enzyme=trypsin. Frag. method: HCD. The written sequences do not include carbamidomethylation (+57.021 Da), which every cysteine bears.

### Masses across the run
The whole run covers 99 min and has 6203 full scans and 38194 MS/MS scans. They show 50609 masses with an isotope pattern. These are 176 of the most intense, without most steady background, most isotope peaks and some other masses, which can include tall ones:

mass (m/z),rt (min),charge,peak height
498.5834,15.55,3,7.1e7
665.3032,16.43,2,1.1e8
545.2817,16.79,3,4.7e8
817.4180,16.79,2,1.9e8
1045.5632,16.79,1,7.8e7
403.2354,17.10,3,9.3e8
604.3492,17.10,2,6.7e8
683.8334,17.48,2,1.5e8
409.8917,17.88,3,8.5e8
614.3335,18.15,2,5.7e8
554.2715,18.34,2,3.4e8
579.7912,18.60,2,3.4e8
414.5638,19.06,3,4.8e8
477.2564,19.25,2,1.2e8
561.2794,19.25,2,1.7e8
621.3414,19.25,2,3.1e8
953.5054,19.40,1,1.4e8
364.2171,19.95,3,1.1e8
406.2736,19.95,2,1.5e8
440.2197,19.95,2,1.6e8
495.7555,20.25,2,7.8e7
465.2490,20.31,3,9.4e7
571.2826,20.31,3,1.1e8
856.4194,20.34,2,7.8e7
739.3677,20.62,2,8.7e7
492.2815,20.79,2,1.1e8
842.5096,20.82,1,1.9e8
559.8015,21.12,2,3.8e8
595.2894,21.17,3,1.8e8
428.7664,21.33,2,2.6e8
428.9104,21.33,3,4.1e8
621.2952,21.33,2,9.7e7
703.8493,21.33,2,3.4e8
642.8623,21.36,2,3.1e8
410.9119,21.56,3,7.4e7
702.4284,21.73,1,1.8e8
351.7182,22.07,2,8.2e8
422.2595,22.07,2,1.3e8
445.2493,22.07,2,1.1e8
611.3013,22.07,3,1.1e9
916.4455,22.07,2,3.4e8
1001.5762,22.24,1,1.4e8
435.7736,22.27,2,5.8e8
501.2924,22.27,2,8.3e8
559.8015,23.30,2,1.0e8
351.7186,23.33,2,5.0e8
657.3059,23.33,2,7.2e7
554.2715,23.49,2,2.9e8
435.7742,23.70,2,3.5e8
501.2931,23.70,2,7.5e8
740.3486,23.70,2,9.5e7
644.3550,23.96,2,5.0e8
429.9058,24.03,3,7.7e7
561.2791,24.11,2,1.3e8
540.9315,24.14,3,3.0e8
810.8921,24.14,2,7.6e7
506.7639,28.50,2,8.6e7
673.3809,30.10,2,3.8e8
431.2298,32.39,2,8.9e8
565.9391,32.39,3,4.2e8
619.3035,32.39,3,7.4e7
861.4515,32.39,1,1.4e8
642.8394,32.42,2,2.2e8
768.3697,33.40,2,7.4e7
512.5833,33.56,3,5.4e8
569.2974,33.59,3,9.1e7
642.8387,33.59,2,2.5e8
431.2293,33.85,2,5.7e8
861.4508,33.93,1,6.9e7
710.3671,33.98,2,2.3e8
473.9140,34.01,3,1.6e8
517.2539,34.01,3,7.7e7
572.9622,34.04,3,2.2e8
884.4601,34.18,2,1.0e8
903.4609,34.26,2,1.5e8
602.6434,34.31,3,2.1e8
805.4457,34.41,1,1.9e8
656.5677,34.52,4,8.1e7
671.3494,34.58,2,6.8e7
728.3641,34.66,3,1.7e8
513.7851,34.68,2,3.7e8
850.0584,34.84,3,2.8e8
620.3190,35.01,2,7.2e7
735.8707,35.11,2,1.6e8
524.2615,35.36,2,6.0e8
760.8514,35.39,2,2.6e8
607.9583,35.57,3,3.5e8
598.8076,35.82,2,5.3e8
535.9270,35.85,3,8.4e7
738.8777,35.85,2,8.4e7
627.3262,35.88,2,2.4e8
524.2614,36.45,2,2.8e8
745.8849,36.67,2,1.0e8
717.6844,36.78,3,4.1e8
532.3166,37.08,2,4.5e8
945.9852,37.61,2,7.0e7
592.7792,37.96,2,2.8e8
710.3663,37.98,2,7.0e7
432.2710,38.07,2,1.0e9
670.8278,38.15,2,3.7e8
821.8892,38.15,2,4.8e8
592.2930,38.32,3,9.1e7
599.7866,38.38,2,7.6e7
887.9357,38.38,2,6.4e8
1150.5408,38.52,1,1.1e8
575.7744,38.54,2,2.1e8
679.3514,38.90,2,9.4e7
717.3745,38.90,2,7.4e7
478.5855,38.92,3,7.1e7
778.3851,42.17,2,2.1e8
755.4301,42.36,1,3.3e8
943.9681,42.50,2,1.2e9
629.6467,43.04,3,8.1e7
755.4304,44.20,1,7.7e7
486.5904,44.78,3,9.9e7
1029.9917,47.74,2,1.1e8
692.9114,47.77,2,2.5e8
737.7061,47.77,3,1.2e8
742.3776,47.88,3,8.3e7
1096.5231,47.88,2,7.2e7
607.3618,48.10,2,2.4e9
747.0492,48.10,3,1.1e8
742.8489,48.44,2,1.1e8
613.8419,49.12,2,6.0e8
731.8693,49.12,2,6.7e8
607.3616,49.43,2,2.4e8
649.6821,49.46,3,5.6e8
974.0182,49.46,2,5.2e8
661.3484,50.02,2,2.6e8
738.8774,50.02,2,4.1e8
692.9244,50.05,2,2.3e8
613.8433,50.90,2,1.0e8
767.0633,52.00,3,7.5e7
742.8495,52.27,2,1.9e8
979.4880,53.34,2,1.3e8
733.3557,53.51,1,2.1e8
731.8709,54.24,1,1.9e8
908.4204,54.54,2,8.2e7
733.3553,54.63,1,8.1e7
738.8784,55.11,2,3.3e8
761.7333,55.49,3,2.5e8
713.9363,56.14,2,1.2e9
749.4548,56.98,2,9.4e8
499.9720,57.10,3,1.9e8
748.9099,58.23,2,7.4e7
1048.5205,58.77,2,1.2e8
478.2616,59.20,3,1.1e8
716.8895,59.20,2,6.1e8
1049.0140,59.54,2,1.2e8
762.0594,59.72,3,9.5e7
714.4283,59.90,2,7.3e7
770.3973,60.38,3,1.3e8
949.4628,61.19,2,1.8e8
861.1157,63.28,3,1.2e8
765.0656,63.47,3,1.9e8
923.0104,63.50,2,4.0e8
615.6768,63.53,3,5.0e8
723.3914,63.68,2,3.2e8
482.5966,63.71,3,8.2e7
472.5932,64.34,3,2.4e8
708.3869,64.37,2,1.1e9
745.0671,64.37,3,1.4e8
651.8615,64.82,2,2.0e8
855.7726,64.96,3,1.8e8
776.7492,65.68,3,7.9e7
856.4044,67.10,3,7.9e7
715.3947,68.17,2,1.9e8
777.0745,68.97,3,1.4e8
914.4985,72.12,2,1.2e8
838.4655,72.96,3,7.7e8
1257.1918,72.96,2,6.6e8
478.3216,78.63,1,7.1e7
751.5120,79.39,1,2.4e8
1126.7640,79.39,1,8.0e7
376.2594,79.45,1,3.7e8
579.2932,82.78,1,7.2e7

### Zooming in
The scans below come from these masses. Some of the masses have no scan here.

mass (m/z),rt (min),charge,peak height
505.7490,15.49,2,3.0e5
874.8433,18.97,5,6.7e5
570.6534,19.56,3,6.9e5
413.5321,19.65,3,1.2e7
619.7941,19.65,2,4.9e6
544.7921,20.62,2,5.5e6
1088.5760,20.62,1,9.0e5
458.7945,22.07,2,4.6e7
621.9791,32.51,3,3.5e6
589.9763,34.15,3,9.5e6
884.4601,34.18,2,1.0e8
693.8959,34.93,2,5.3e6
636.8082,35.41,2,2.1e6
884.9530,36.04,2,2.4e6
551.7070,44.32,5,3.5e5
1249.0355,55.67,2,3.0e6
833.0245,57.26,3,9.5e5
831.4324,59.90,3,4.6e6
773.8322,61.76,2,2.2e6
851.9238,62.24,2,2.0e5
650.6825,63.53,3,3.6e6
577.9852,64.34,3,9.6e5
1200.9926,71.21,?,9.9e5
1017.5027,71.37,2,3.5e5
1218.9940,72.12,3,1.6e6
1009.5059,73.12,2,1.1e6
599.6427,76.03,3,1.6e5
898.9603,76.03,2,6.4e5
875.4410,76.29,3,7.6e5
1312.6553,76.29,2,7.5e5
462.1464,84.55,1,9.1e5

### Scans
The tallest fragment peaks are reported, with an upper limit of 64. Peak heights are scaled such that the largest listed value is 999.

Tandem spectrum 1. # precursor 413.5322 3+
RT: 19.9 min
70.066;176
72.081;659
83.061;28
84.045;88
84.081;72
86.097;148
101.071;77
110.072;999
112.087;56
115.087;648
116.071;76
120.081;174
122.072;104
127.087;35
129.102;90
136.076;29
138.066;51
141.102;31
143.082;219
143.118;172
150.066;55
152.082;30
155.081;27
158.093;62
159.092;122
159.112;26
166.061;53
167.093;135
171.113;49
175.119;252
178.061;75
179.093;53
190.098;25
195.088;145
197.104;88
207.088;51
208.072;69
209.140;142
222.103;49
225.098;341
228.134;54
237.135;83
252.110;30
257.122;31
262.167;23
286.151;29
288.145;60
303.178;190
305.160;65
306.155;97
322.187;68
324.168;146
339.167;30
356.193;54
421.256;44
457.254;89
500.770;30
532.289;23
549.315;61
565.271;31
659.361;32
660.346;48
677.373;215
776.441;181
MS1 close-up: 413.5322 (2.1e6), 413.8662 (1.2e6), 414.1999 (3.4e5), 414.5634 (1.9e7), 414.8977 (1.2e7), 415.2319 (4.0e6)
Best match: GHGVWHFDQR (confident)
Peak labels: [(110.07, "imm H"), (72.08, "imm V"), (175.12, "y1"), (303.18, "y2"), (120.08, "imm F"), (195.09, "b2"), (167.09, "a2"), (159.09, "imm W"), (84.05, "imm Q-NH3"), (101.07, "imm Q"), (158.09, "y1-NH3"), (112.09, "imm R-NH3"), (565.27, "y4"), (252.11, "b3"), (286.15, "y2-NH3")]

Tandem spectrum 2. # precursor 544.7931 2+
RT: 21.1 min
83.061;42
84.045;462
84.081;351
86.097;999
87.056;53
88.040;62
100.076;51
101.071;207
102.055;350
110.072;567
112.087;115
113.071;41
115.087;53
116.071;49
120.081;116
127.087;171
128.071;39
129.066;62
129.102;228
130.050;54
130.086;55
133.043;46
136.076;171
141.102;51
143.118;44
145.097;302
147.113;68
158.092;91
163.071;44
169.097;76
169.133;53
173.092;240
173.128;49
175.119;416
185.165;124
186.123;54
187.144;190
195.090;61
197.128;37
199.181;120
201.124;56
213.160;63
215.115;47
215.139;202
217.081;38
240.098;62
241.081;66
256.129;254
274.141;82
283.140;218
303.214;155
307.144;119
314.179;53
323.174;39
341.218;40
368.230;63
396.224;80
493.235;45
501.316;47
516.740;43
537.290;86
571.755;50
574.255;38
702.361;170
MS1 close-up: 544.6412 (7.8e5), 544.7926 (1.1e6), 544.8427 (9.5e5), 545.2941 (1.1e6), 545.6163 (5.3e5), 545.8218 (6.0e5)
Best match: TATIPANLCK (confident)
Peak labels: [(86.10, "imm L/I"), (84.08, "imm K-NH3"), (145.10, "a2"), (256.13, "b3-H2O"), (173.09, "b2"), (129.10, "y1-H2O"), (283.14, "int PAN"), (702.36, "y6"), (307.14, "y2"), (274.14, "b3"), (396.22, "int IPAN"), (147.11, "y1"), (130.09, "y1-NH3"), (87.06, "imm N"), (133.04, "imm C(cam)")]

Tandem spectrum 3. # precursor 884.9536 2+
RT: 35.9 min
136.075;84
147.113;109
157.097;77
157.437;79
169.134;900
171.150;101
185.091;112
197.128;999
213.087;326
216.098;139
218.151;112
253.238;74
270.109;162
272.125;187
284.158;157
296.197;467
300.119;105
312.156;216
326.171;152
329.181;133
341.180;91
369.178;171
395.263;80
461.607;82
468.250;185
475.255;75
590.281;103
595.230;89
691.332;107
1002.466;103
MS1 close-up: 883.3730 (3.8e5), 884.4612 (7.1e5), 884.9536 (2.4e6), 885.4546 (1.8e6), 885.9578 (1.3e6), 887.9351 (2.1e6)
Best match: VGDPVVISPDVTN(+0.98)EQAK (probable); or VGDPVVISPDVTNEQ(+0.98)AK (unlikely)
The fragments leave the site open.
Peak labels under the best match: [(296.20, "int PVV"), (312.16, "int DPV"), (272.13, "b3"), (468.25, "b5"), (369.18, "b4"), (270.11, "int GDP"), (329.18, "y3-NH3"), (218.15, "y2"), (147.11, "y1"), (691.33, "y6"), (300.12, "int SPD"), (590.28, "y5"), (1002.47, "y9"), (157.10, "b2"), (475.26, "y4")]

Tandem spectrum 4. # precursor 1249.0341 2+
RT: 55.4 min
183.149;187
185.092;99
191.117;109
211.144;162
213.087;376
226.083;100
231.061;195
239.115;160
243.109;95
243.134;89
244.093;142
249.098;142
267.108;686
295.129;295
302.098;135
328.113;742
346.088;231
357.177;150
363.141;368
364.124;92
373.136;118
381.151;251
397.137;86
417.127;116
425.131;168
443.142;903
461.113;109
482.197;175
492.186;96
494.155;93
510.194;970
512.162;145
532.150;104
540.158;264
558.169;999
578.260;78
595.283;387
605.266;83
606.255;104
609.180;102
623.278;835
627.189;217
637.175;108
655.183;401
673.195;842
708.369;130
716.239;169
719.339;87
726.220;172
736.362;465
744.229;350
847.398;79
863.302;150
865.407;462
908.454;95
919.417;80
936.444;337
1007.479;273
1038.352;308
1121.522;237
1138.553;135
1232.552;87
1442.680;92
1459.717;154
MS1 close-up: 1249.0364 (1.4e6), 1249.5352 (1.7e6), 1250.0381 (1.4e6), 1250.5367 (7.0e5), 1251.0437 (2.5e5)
Best match: HENEILEAANQPLPDDDDDAFE (possible); or HENEIIEAANQPLPDDDDDAFE (possible)
I/L variants: identical fragment masses.
Peak labels under the best match: [(558.17, "int PDDDD"), (510.19, "b4"), (443.14, "int PDDD"), (673.20, "int PDDDDD"), (623.28, "b5"), (328.11, "int PDD"), (267.11, "b2"), (736.36, "b6"), (865.41, "b7"), (595.28, "a5"), (213.09, "int PD"), (363.14, "b3-H2O"), (936.44, "b8"), (1038.35, "y9"), (295.13, "y2"), (1007.48, "b9"), (381.15, "b3"), (1121.52, "b10"), (346.09, "int DDD"), (231.06, "int DD"), (183.15, "int PL-CO"), (482.20, "a4"), (211.14, "int PL"), (239.12, "a2"), (1459.72, "b13"), (357.18, "int NEI"), (244.09, "int EN"), (249.10, "b2-H2O"), (302.10, "int DDA"), (708.37, "a6"), (373.14, "int ENE"), (417.13, "int DDDA"), (461.11, "int DDDD"), (606.26, "b5-NH3"), (226.08, "int EN-H2O"), (185.09, "int PD-CO"), (492.19, "b4-H2O"), (243.11, "int NQ"), (1442.68, "b13-NH3"), (364.12, "b3-NH3"), (243.13, "int EI"), (1232.55, "b11-NH3"), (719.34, "b6-NH3"), (605.27, "b5-H2O"), (919.42, "b8-NH3"), (847.40, "b7-H2O")]

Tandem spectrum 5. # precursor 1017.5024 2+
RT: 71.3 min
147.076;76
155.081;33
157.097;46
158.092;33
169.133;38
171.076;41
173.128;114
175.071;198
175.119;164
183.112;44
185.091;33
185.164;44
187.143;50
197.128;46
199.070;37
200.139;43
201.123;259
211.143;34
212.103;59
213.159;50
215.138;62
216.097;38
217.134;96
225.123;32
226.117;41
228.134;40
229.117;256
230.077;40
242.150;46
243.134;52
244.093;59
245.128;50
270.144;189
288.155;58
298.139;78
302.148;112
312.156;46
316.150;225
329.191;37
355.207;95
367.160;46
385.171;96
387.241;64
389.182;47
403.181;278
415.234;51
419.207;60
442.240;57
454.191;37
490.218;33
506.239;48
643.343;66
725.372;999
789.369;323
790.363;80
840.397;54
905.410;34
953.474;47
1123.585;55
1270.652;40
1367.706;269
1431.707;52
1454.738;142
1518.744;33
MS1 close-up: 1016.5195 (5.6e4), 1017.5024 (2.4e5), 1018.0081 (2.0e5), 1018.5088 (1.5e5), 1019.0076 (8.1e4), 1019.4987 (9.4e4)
Best match: SSIDISPFGLLDPWSPM(+15.99)R (confident)
Peak labels: [(725.37, "y6-CH4SO"), (789.37, "y6"), (403.18, "b4"), (1367.71, "y12-CH4SO"), (316.15, "int SID"), (175.07, "b2"), (270.14, "b3-H2O"), (175.12, "y1"), (1454.74, "y13-CH4SO"), (302.15, "int PFG"), (385.17, "b4-H2O"), (355.21, "y3-CH4SO"), (298.14, "int SID-H2O"), (147.08, "a2"), (643.34, "int PFGLLD"), (419.21, "y3"), (288.16, "b3"), (442.24, "y4-CH4SO"), (1123.59, "y10-CH4SO"), (840.40, "y7-CH4SO"), (1431.71, "y12"), (415.23, "int PFGL"), (506.24, "y4"), (389.18, "int SPFG"), (1270.65, "y11-CH4SO"), (1518.74, "y13"), (158.09, "y1-NH3")]

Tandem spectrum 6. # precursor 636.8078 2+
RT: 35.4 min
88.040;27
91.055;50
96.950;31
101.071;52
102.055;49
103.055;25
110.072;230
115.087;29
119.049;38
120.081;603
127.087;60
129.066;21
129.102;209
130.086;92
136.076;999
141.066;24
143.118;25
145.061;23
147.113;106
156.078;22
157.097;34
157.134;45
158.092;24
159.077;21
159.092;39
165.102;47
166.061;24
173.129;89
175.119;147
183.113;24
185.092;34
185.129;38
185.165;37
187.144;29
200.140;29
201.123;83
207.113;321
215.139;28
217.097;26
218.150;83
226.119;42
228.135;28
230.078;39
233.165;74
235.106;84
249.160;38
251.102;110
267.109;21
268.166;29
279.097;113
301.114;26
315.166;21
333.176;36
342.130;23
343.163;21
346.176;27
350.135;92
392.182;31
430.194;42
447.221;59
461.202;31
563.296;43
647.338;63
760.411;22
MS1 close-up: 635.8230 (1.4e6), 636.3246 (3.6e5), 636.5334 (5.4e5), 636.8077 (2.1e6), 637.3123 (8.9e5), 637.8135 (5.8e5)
Best match: AYDYLSINDAK (confident)
Peak labels: [(136.08, "imm Y"), (207.11, "a2"), (129.10, "y1-H2O"), (279.10, "int YD"), (251.10, "int YD-CO"), (147.11, "y1"), (130.09, "y1-NH3"), (350.14, "b3"), (235.11, "b2"), (201.12, "y2-NH3"), (218.15, "y2"), (647.34, "y6"), (447.22, "y4"), (430.19, "y4-NH3"), (230.08, "int ND"), (333.18, "y3"), (392.18, "int DYL"), (200.14, "y2-H2O"), (228.14, "int IN"), (88.04, "imm D"), (217.10, "b2-H2O"), (301.11, "int NDA"), (760.41, "y7"), (343.16, "int IND"), (315.17, "y3-H2O")]

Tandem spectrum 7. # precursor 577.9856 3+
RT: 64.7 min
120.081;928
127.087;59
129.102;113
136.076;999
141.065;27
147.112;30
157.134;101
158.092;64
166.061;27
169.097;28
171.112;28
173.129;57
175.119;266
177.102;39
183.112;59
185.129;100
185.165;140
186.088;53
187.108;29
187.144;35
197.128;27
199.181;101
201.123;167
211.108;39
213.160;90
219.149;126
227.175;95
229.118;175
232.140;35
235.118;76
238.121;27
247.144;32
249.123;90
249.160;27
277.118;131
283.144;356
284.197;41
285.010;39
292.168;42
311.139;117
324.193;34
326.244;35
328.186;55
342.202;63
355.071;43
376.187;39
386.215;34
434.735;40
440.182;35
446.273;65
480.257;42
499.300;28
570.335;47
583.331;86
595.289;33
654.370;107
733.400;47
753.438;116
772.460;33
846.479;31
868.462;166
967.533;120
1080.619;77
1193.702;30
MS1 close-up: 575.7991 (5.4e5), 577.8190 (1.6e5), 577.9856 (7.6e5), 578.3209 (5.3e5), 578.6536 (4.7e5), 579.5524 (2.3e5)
Best match: YFEVILVDVAHSAIR (likely); or YFEVILVDVAHTAVR (unlikely)
More than one peptide fits the precursor and some of the fragments.
Peak labels under the best match: [(136.08, "imm Y"), (120.08, "imm F"), (283.14, "a2"), (175.12, "y1"), (229.12, "int EV"), (201.12, "int EV-CO"), (868.46, "y8"), (185.17, "int VI-CO"), (277.12, "int FE"), (967.53, "y9"), (311.14, "b2"), (753.44, "y7"), (654.37, "y6"), (157.13, "int AI-CO"), (199.18, "int IL-CO"), (185.13, "int AI"), (227.18, "int IL"), (249.12, "int FE-CO"), (213.16, "int VI"), (583.33, "y5"), (1080.62, "y10"), (446.27, "y4"), (158.09, "y1-NH3"), (342.20, "int EVI"), (328.19, "int LVD"), (292.17, "y5^2+"), (434.74, "y8^2+"), (376.19, "int FEV"), (211.11, "int EV-H2O"), (440.18, "b3"), (326.24, "int VIL"), (324.19, "int EVI-H2O"), (846.48, "b7-H2O"), (1193.70, "y11"), (171.11, "int VA")]

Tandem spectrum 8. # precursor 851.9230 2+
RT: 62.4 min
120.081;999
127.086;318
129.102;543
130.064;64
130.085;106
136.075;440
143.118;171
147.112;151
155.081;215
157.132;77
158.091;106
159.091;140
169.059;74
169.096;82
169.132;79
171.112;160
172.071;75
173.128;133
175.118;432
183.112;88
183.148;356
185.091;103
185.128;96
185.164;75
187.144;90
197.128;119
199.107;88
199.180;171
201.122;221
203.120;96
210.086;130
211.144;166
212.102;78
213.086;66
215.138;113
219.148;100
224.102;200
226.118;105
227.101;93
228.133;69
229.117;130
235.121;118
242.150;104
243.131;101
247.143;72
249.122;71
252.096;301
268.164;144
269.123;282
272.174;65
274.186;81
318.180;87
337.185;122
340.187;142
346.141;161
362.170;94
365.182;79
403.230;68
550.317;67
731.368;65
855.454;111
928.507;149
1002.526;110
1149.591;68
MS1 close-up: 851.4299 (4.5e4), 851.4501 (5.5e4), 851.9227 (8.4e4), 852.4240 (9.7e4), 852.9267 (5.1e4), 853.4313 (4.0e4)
Best match: unidentified

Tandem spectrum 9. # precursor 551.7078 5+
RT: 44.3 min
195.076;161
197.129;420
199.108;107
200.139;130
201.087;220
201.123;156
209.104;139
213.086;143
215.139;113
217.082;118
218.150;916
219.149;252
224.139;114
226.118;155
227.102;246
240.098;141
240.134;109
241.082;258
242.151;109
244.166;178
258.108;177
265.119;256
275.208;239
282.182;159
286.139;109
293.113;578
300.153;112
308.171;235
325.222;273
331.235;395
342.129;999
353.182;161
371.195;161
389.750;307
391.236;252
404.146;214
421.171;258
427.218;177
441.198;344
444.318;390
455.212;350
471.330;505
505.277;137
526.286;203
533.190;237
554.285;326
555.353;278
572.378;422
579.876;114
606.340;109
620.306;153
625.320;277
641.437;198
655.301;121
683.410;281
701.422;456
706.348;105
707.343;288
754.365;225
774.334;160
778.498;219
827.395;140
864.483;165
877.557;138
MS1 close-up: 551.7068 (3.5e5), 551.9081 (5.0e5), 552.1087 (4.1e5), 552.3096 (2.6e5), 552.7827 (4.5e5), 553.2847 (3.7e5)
Best match: VPEDLAEAITDNKEAPAIVHAVPVKK (probable)
Peak labels: [(342.13, "int PED"), (471.33, "y4"), (197.13, "b2"), (455.21, "int PEDL"), (441.20, "b4"), (554.29, "b5"), (389.75, "y7^2+"), (625.32, "b6"), (325.22, "int PVK"), (275.21, "y2"), (308.17, "int VHA"), (754.37, "b7"), (778.50, "y7"), (526.29, "a5"), (641.44, "y6"), (282.18, "int PAI"), (877.56, "y8"), (579.88, "y11^2+"), (240.13, "int APA"), (606.34, "y17^3+")]

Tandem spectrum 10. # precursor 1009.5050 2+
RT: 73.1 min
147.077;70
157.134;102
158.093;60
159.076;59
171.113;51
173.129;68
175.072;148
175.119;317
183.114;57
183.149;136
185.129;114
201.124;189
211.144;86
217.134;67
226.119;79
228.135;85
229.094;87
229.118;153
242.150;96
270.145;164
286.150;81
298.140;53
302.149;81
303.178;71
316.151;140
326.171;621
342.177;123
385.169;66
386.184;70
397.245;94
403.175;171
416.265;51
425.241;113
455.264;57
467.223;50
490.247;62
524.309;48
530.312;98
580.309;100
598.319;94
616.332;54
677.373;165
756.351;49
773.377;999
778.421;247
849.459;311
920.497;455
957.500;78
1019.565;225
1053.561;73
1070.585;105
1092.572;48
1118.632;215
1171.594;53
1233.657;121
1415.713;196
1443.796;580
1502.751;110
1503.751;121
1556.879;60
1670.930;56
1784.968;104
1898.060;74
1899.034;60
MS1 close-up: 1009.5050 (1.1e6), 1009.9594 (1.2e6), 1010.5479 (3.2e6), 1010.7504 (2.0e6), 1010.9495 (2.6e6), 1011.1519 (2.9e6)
Against scan 5, the neutral mass is about 15.99 Da lighter. The peaks in common include that scan's b2 and y1. Shifted by that mass: that scan's y4 to 490.25, y6 to 773.38, y12 to 1415.71, y13 to 1502.75.
Best match: SSIDISPFGLLDPWSPMR (probable)
Peak labels: [(773.38, "y6"), (326.17, "int LDP"), (175.12, "y1"), (1415.71, "y12"), (270.15, "b3-H2O"), (175.07, "b2"), (316.15, "int SID"), (1503.75, "y13 iso1"), (1502.75, "y13"), (302.15, "int PFG"), (147.08, "a2"), (386.18, "y3-NH3"), (385.17, "b4-H2O"), (490.25, "y4"), (158.09, "y1-NH3"), (298.14, "int SID-H2O"), (1171.59, "y10"), (756.35, "y6-NH3")]

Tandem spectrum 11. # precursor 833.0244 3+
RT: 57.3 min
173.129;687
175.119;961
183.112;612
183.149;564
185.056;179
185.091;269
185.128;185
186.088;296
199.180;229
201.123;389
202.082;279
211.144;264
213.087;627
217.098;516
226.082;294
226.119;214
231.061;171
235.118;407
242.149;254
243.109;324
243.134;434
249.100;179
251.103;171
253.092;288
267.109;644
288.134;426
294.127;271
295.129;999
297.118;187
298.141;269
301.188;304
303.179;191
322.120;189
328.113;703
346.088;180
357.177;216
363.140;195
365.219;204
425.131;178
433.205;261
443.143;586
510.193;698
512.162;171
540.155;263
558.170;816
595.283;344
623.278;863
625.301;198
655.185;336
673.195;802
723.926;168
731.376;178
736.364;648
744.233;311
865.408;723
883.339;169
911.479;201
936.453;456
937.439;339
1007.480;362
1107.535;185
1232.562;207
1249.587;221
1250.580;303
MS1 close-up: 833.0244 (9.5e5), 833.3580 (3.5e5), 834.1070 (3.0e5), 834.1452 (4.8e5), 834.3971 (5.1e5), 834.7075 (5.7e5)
Best match: HENEILEAANQPLPDDDDDAFE (possible); or HENEIIEAANQPLPDDDDDAFE (possible)
I/L variants: identical fragment masses.
Peak labels under the best match: [(295.13, "y2"), (623.28, "b5"), (558.17, "int PDDDD"), (673.20, "int PDDDDD"), (865.41, "b7"), (328.11, "int PDD"), (510.19, "b4"), (736.36, "b6"), (267.11, "b2"), (443.14, "int PDDD"), (936.45, "b8"), (1007.48, "b9"), (595.28, "a5"), (1250.58, "b11 iso1"), (433.21, "b7^2+"), (1249.59, "b11"), (357.18, "int NEI"), (1232.56, "b11-NH3"), (625.30, "b11^2+"), (363.14, "b3-H2O"), (346.09, "int DDD"), (249.10, "b2-H2O")]

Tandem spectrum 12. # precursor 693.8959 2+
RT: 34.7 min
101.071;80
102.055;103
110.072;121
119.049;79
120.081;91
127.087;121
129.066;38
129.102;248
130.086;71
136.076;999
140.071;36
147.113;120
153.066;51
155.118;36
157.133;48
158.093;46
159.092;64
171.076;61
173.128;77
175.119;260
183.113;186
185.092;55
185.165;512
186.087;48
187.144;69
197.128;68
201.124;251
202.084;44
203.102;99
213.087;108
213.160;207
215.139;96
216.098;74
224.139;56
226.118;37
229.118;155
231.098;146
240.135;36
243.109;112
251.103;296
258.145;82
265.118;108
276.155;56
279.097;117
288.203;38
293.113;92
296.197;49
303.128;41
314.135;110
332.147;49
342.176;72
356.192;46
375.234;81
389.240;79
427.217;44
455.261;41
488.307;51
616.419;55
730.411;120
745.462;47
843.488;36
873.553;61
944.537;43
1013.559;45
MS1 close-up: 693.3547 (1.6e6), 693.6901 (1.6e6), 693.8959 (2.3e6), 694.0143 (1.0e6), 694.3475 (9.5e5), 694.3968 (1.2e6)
Best match: VITETLGGQVLEK (confident)
Peak labels: [(185.17, "a2"), (129.10, "y1-H2O"), (213.16, "b2"), (147.11, "y1"), (730.41, "y7"), (243.11, "int GGQ"), (314.14, "int TET-H2O"), (102.06, "imm E"), (258.15, "y2-H2O"), (101.07, "imm Q"), (389.24, "y3"), (342.18, "int GGQV"), (130.09, "y1-NH3"), (276.16, "y2"), (488.31, "y4"), (332.15, "int TET"), (296.20, "b3-H2O"), (356.19, "int LGGQ"), (944.54, "y9"), (843.49, "y8")]

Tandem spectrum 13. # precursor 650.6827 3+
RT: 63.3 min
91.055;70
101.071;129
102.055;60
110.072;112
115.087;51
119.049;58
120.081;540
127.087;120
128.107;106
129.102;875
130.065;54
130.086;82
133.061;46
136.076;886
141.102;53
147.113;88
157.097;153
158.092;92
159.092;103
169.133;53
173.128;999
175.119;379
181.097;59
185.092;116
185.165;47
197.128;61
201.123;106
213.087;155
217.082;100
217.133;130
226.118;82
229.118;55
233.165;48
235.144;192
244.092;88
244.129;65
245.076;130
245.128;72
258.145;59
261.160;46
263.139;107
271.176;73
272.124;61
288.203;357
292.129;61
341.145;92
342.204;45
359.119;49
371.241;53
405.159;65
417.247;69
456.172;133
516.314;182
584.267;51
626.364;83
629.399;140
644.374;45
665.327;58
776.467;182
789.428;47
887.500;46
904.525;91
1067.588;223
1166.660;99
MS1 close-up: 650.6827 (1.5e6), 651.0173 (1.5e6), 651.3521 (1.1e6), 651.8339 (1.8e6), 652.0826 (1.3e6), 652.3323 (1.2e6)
Best match: SIPDQDKVYQFIVEIR (confident)
Peak labels: [(173.13, "a2"), (136.08, "imm Y"), (120.08, "imm F"), (175.12, "y1"), (288.20, "y2"), (1067.59, "y8"), (235.14, "int VY-CO"), (516.31, "y4"), (776.47, "y6"), (213.09, "int PD"), (629.40, "y5"), (456.17, "int PDQD"), (101.07, "imm Q"), (185.09, "int PD-CO"), (263.14, "int VY"), (201.12, "b2"), (1166.66, "y9"), (341.15, "int PDQ"), (158.09, "y1-NH3"), (904.53, "y7"), (244.09, "int DQ"), (271.18, "y2-NH3"), (417.25, "y3"), (244.13, "int DK"), (292.13, "int YQ"), (102.06, "imm E"), (229.12, "int VE"), (584.27, "int PDQDK"), (359.12, "int DQD"), (233.17, "int FI-CO"), (887.50, "y7-NH3"), (261.16, "int FI"), (342.20, "int IVE")]

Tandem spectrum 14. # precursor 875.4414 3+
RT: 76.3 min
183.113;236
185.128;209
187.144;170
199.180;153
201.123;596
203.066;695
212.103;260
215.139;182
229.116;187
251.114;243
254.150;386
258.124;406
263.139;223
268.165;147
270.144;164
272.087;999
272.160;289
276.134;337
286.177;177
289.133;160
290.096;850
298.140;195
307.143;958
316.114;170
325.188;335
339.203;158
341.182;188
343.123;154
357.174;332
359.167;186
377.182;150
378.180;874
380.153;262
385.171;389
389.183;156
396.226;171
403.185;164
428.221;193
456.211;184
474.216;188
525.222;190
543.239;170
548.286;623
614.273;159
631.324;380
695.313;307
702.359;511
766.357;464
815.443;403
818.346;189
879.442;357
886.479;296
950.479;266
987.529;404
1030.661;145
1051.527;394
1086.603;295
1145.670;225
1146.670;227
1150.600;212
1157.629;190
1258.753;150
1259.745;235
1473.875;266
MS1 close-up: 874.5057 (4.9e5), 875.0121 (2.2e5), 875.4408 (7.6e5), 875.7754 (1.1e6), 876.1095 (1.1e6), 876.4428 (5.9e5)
Best match: SDSLASAGATSVVAWAVTALAM(+15.99)GLACK (confident)
Peak labels: [(272.09, "b3-H2O"), (307.14, "y2"), (378.18, "y3"), (290.10, "b3"), (203.07, "b2"), (548.29, "y5"), (201.12, "int SL"), (702.36, "y7-CH4SO"), (766.36, "y7"), (258.12, "int AW"), (987.53, "y10-CH4SO"), (815.44, "y8-CH4SO"), (1051.53, "y10"), (385.17, "b4-H2O"), (254.15, "int SLA-H2O"), (631.32, "y6-CH4SO"), (879.44, "y8"), (886.48, "y9-CH4SO"), (1086.60, "y11-CH4SO"), (272.16, "int SLA"), (950.48, "y9"), (183.11, "int SL-H2O"), (1150.60, "y11"), (185.13, "int LA"), (1157.63, "y12-CH4SO"), (474.22, "b5"), (456.21, "b5-H2O"), (286.18, "int SVV"), (543.24, "b6-H2O"), (403.19, "b4"), (289.13, "y2-H2O"), (614.27, "b7-H2O"), (389.18, "int LAM(+15.99)G"), (268.17, "int SVV-H2O")]

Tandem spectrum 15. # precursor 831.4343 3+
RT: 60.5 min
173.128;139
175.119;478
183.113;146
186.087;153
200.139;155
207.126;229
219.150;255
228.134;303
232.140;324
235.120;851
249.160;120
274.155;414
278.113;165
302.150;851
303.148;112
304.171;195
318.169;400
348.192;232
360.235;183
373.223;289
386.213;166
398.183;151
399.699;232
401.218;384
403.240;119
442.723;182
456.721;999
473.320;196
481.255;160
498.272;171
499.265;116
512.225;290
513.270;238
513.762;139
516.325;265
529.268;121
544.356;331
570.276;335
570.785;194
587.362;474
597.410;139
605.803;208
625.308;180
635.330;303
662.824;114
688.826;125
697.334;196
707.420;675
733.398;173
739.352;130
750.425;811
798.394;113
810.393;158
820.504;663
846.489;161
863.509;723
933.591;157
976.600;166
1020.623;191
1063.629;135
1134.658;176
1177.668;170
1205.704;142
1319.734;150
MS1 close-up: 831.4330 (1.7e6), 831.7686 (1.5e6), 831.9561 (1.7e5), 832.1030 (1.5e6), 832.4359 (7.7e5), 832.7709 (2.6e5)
Best match: unknown

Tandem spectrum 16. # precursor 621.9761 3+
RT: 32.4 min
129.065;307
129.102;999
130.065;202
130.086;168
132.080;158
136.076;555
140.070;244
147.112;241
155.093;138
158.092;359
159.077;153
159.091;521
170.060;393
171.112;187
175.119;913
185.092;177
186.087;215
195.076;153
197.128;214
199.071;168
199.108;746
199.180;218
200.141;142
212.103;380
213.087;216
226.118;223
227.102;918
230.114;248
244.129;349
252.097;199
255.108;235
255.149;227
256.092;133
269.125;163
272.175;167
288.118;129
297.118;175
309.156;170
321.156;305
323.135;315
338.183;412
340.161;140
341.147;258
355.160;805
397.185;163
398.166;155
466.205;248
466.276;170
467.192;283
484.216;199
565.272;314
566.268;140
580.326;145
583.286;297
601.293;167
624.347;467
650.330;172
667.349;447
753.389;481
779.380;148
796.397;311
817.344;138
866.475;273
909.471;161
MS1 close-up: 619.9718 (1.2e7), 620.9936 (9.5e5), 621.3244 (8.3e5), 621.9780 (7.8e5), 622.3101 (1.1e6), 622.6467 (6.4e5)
Best match: QTQGSVPEQLESAK(+43.01)YR (likely)
Peak labels: [(175.12, "y1"), (355.16, "int PEQ"), (136.08, "imm Y"), (667.35, "y5"), (338.18, "y2"), (212.10, "b2-H2O"), (158.09, "y1-NH3"), (244.13, "int GSV"), (796.40, "y6"), (321.16, "y2-NH3"), (583.29, "b6-H2O"), (341.15, "b3-NH3"), (230.11, "b2"), (255.15, "y3^2+"), (226.12, "int GSV-H2O"), (213.09, "b2-NH3"), (484.22, "b5-H2O"), (650.33, "y5-NH3"), (601.29, "b6"), (397.19, "b4-H2O"), (909.47, "y7"), (398.17, "b4-NH3"), (779.38, "y6-NH3"), (580.33, "y4"), (340.16, "b3-H2O"), (288.12, "int ESA")]

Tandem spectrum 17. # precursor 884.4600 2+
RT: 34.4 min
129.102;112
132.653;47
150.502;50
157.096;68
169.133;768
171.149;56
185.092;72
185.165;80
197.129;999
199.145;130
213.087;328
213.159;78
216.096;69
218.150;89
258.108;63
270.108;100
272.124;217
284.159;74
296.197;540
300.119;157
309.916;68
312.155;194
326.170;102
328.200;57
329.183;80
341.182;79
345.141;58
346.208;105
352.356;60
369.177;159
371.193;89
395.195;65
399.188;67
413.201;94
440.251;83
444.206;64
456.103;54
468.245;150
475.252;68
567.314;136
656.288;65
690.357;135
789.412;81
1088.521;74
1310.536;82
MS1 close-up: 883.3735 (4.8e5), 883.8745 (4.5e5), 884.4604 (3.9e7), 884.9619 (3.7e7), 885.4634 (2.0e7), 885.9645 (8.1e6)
Relative to scan 3, this peptide measures about 0.99 Da lighter. Recurring here: that scan's b2, b3, b4, b5, y2 and y4.
Best match: VGDPVVISPDVTNEQAK (confident)
Peak labels: [(296.20, "int PVV"), (272.12, "b3"), (312.16, "int DPV"), (369.18, "b4"), (300.12, "int SPD"), (468.25, "b5"), (567.31, "b6"), (129.10, "a2"), (346.21, "y3"), (270.11, "int GDP"), (413.20, "int ISPD"), (218.15, "y2"), (440.25, "a5"), (789.41, "y7"), (329.18, "y3-NH3"), (341.18, "a4"), (1088.52, "y10"), (157.10, "b2"), (475.25, "y4"), (399.19, "int SPDV"), (656.29, "int PDVTNE"), (444.21, "y8-NH3^2+"), (345.14, "int TNE"), (328.20, "y3-H2O")]

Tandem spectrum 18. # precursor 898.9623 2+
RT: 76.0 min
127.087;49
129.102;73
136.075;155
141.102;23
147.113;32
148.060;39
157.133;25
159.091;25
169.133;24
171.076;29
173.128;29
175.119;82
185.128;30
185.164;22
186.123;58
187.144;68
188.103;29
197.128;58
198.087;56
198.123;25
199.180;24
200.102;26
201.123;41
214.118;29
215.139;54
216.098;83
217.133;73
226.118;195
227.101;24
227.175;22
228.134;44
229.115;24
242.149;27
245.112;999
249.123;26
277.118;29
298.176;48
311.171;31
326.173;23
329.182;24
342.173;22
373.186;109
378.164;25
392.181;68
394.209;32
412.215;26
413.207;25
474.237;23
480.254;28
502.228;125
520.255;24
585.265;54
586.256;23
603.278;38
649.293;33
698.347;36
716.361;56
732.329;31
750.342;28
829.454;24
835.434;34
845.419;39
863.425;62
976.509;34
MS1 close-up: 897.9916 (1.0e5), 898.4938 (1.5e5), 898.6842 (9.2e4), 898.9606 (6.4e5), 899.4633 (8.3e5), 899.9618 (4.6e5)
Best match: FPQFETLINTLTFPE (confident)
Peak labels: [(245.11, "y2"), (226.12, "int PQ"), (502.23, "int PQFE"), (373.19, "b3"), (216.10, "int NT"), (217.13, "a2"), (392.18, "y3"), (187.14, "int TL-CO"), (863.43, "b7"), (197.13, "int TL-H2O"), (198.09, "int NT-H2O"), (716.36, "int PQFETL"), (215.14, "int TL"), (228.13, "int IN"), (845.42, "b7-H2O"), (148.06, "y1"), (603.28, "int PQFET"), (976.51, "b8"), (835.43, "a7"), (649.29, "b5"), (732.33, "b6-H2O"), (311.17, "int INT-H2O"), (188.10, "int NT-CO"), (277.12, "int FE"), (750.34, "b6"), (249.12, "int TF"), (378.16, "int FET"), (198.12, "int PQ-CO"), (227.10, "y2-H2O"), (329.18, "int INT"), (520.26, "b4"), (199.18, "int LI-CO"), (227.18, "int LI")]

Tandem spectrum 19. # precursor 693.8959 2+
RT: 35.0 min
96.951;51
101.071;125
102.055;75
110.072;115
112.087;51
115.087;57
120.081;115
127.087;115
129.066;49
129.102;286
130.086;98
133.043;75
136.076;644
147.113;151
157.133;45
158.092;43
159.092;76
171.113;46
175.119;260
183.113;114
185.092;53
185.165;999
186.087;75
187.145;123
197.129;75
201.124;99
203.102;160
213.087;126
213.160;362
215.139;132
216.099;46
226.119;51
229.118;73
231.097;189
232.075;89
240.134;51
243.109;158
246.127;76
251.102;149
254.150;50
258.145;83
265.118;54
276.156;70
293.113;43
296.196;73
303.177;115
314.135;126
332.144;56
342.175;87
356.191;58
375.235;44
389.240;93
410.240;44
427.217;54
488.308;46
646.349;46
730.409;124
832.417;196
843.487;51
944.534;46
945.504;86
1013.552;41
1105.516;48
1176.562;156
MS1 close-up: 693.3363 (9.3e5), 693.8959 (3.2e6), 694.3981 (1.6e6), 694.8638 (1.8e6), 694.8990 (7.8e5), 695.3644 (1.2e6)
The same precursor as scan 12 and at about the same time. Recurring here: that scan's b2, y1, y2, y3, y4, y7, y8 and y9.
Best match: VITETLGGQVLEK (confident)
Peak labels: [(185.17, "a2"), (213.16, "b2"), (129.10, "y1-H2O"), (243.11, "int GGQ"), (147.11, "y1"), (314.14, "int TET-H2O"), (101.07, "imm Q"), (730.41, "y7"), (130.09, "y1-NH3"), (389.24, "y3"), (342.18, "int GGQV"), (258.15, "y2-H2O"), (102.06, "imm E"), (296.20, "b3-H2O"), (276.16, "y2"), (356.19, "int LGGQ"), (332.14, "int TET"), (843.49, "y8"), (944.53, "y9"), (488.31, "y4")]
Probable second peptide in the scan: VIACIGETLEQR (2+), giving y1 175.12, y2 303.18, y5 646.35, y7 832.42, y8 945.50, y10 1176.56

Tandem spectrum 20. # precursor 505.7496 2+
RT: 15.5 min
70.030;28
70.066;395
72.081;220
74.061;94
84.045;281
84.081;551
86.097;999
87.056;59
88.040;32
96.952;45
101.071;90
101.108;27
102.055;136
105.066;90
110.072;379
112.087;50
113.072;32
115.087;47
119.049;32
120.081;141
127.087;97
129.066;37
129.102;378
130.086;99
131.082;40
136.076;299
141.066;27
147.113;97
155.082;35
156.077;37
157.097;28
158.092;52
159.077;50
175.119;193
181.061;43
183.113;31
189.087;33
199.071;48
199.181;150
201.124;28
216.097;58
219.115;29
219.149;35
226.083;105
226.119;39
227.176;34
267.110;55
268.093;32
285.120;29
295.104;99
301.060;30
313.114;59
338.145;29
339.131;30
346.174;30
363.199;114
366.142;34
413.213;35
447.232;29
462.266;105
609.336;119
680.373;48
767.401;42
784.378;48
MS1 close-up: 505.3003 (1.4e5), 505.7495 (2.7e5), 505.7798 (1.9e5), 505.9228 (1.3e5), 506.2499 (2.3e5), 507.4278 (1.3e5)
Best match: ENSAFVSTR (confident)
Peak labels: [(84.05, "imm E-H2O"), (72.08, "imm V"), (175.12, "y1"), (120.08, "imm F"), (102.06, "a1"), (609.34, "y5"), (363.20, "y3"), (226.08, "b2-H2O"), (462.27, "y4"), (74.06, "imm T"), (313.11, "b3-H2O"), (87.06, "imm N"), (216.10, "a2"), (158.09, "y1-NH3"), (112.09, "imm R-NH3"), (680.37, "y6"), (767.40, "y7"), (346.17, "y3-NH3")]

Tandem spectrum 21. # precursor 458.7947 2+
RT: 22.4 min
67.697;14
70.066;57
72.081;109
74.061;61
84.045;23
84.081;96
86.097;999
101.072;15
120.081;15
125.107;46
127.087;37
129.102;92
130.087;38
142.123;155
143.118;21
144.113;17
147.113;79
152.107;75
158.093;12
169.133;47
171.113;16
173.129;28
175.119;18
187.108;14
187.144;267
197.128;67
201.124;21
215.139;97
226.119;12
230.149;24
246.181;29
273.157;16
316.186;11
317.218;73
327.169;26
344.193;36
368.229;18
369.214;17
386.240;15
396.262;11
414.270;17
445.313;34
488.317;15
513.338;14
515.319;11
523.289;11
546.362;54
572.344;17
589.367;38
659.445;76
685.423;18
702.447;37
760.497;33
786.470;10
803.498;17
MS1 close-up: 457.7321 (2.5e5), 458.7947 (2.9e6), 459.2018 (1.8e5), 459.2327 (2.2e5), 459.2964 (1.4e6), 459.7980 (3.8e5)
Best match: LTLTK(+43.01)AVK (probable)
Peak labels: [(86.10, "imm L/I"), (187.14, "a2"), (72.08, "imm V"), (215.14, "b2"), (84.08, "imm K-NH3"), (129.10, "y1-H2O"), (147.11, "y1"), (317.22, "y3"), (197.13, "b2-H2O"), (74.06, "imm T"), (130.09, "y1-NH3"), (589.37, "y5"), (702.45, "y6"), (344.19, "int TK(+43.01)A"), (246.18, "y2"), (143.12, "int AV-CO"), (685.42, "y6-NH3"), (368.23, "int LTK(+43.01)-H2O"), (803.50, "y7"), (572.34, "y5-NH3"), (171.11, "int AV"), (273.16, "int TK(+43.01)"), (386.24, "int LTK(+43.01)"), (488.32, "y4"), (316.19, "int TLT"), (786.47, "y7-NH3")]

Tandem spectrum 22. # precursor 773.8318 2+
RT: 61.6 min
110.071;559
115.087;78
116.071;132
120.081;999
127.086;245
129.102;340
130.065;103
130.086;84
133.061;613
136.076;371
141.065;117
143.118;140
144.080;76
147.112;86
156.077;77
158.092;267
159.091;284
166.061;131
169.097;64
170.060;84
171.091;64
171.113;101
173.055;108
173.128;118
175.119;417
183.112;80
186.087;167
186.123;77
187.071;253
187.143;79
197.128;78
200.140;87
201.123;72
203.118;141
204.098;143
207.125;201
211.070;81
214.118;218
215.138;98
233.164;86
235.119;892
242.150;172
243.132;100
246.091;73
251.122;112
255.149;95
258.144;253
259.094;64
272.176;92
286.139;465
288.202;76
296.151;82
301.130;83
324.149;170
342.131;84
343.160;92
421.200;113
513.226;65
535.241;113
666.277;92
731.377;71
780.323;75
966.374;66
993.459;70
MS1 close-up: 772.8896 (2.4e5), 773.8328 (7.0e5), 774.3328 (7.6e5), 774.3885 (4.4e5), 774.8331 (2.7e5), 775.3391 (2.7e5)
Best match: DGIFMPHWNMNAN (unlikely)
Peak labels: [(120.08, "imm F"), (133.06, "y1"), (110.07, "imm H"), (286.14, "b3"), (159.09, "imm W"), (187.07, "y2-NH3"), (258.14, "a3"), (186.09, "y2-H2O"), (204.10, "y2"), (421.20, "int PHW"), (535.24, "int PHWN"), (173.06, "b2"), (666.28, "int PHWNM"), (780.32, "int PHWNMN"), (966.37, "y8-NH3"), (513.23, "int FMPH")]

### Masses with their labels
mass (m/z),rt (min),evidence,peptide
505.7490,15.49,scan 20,ENSAFVSTR
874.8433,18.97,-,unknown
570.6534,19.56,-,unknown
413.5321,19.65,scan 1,GHGVWHFDQR
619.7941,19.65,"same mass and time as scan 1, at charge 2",GHGVWHFDQR
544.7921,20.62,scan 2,TATIPANLCK
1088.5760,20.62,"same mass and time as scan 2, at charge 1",TATIPANLCK
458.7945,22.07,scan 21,LTLTK(+43.01)AVK
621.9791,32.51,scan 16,QTQGSVPEQLESAK(+43.01)YR (uncertain)
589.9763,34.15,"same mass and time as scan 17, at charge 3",VGDPVVISPDVTNEQAK
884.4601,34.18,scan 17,VGDPVVISPDVTNEQAK
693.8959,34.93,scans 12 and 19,VITETLGGQVLEK
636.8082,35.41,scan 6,AYDYLSINDAK
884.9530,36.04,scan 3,VGDPVVISPDVTN(+0.98)EQAK (site uncertain)
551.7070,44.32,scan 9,VPEDLAEAITDNKEAPAIVHAVPVKK
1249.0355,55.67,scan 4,HENEILEAANQPLPDDDDDAFE (I or L uncertain)
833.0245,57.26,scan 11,HENEILEAANQPLPDDDDDAFE (I or L uncertain)
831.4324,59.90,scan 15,unknown
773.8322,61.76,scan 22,DGIFMPHWNMNAN (only a guess)
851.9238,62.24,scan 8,unknown
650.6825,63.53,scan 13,SIPDQDKVYQFIVEIR
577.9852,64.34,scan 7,YFEVILVDVAHSAIR (uncertain)
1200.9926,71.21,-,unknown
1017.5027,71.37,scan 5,SSIDISPFGLLDPWSPM(+15.99)R
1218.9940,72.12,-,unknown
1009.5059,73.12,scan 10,SSIDISPFGLLDPWSPMR
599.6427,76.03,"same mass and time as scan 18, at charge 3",FPQFETLINTLTFPE
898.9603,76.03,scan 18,FPQFETLINTLTFPE
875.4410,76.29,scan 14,SDSLASAGATSVVAWAVTALAM(+15.99)GLACK
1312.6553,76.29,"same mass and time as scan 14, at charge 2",SDSLASAGATSVVAWAVTALAM(+15.99)GLACK
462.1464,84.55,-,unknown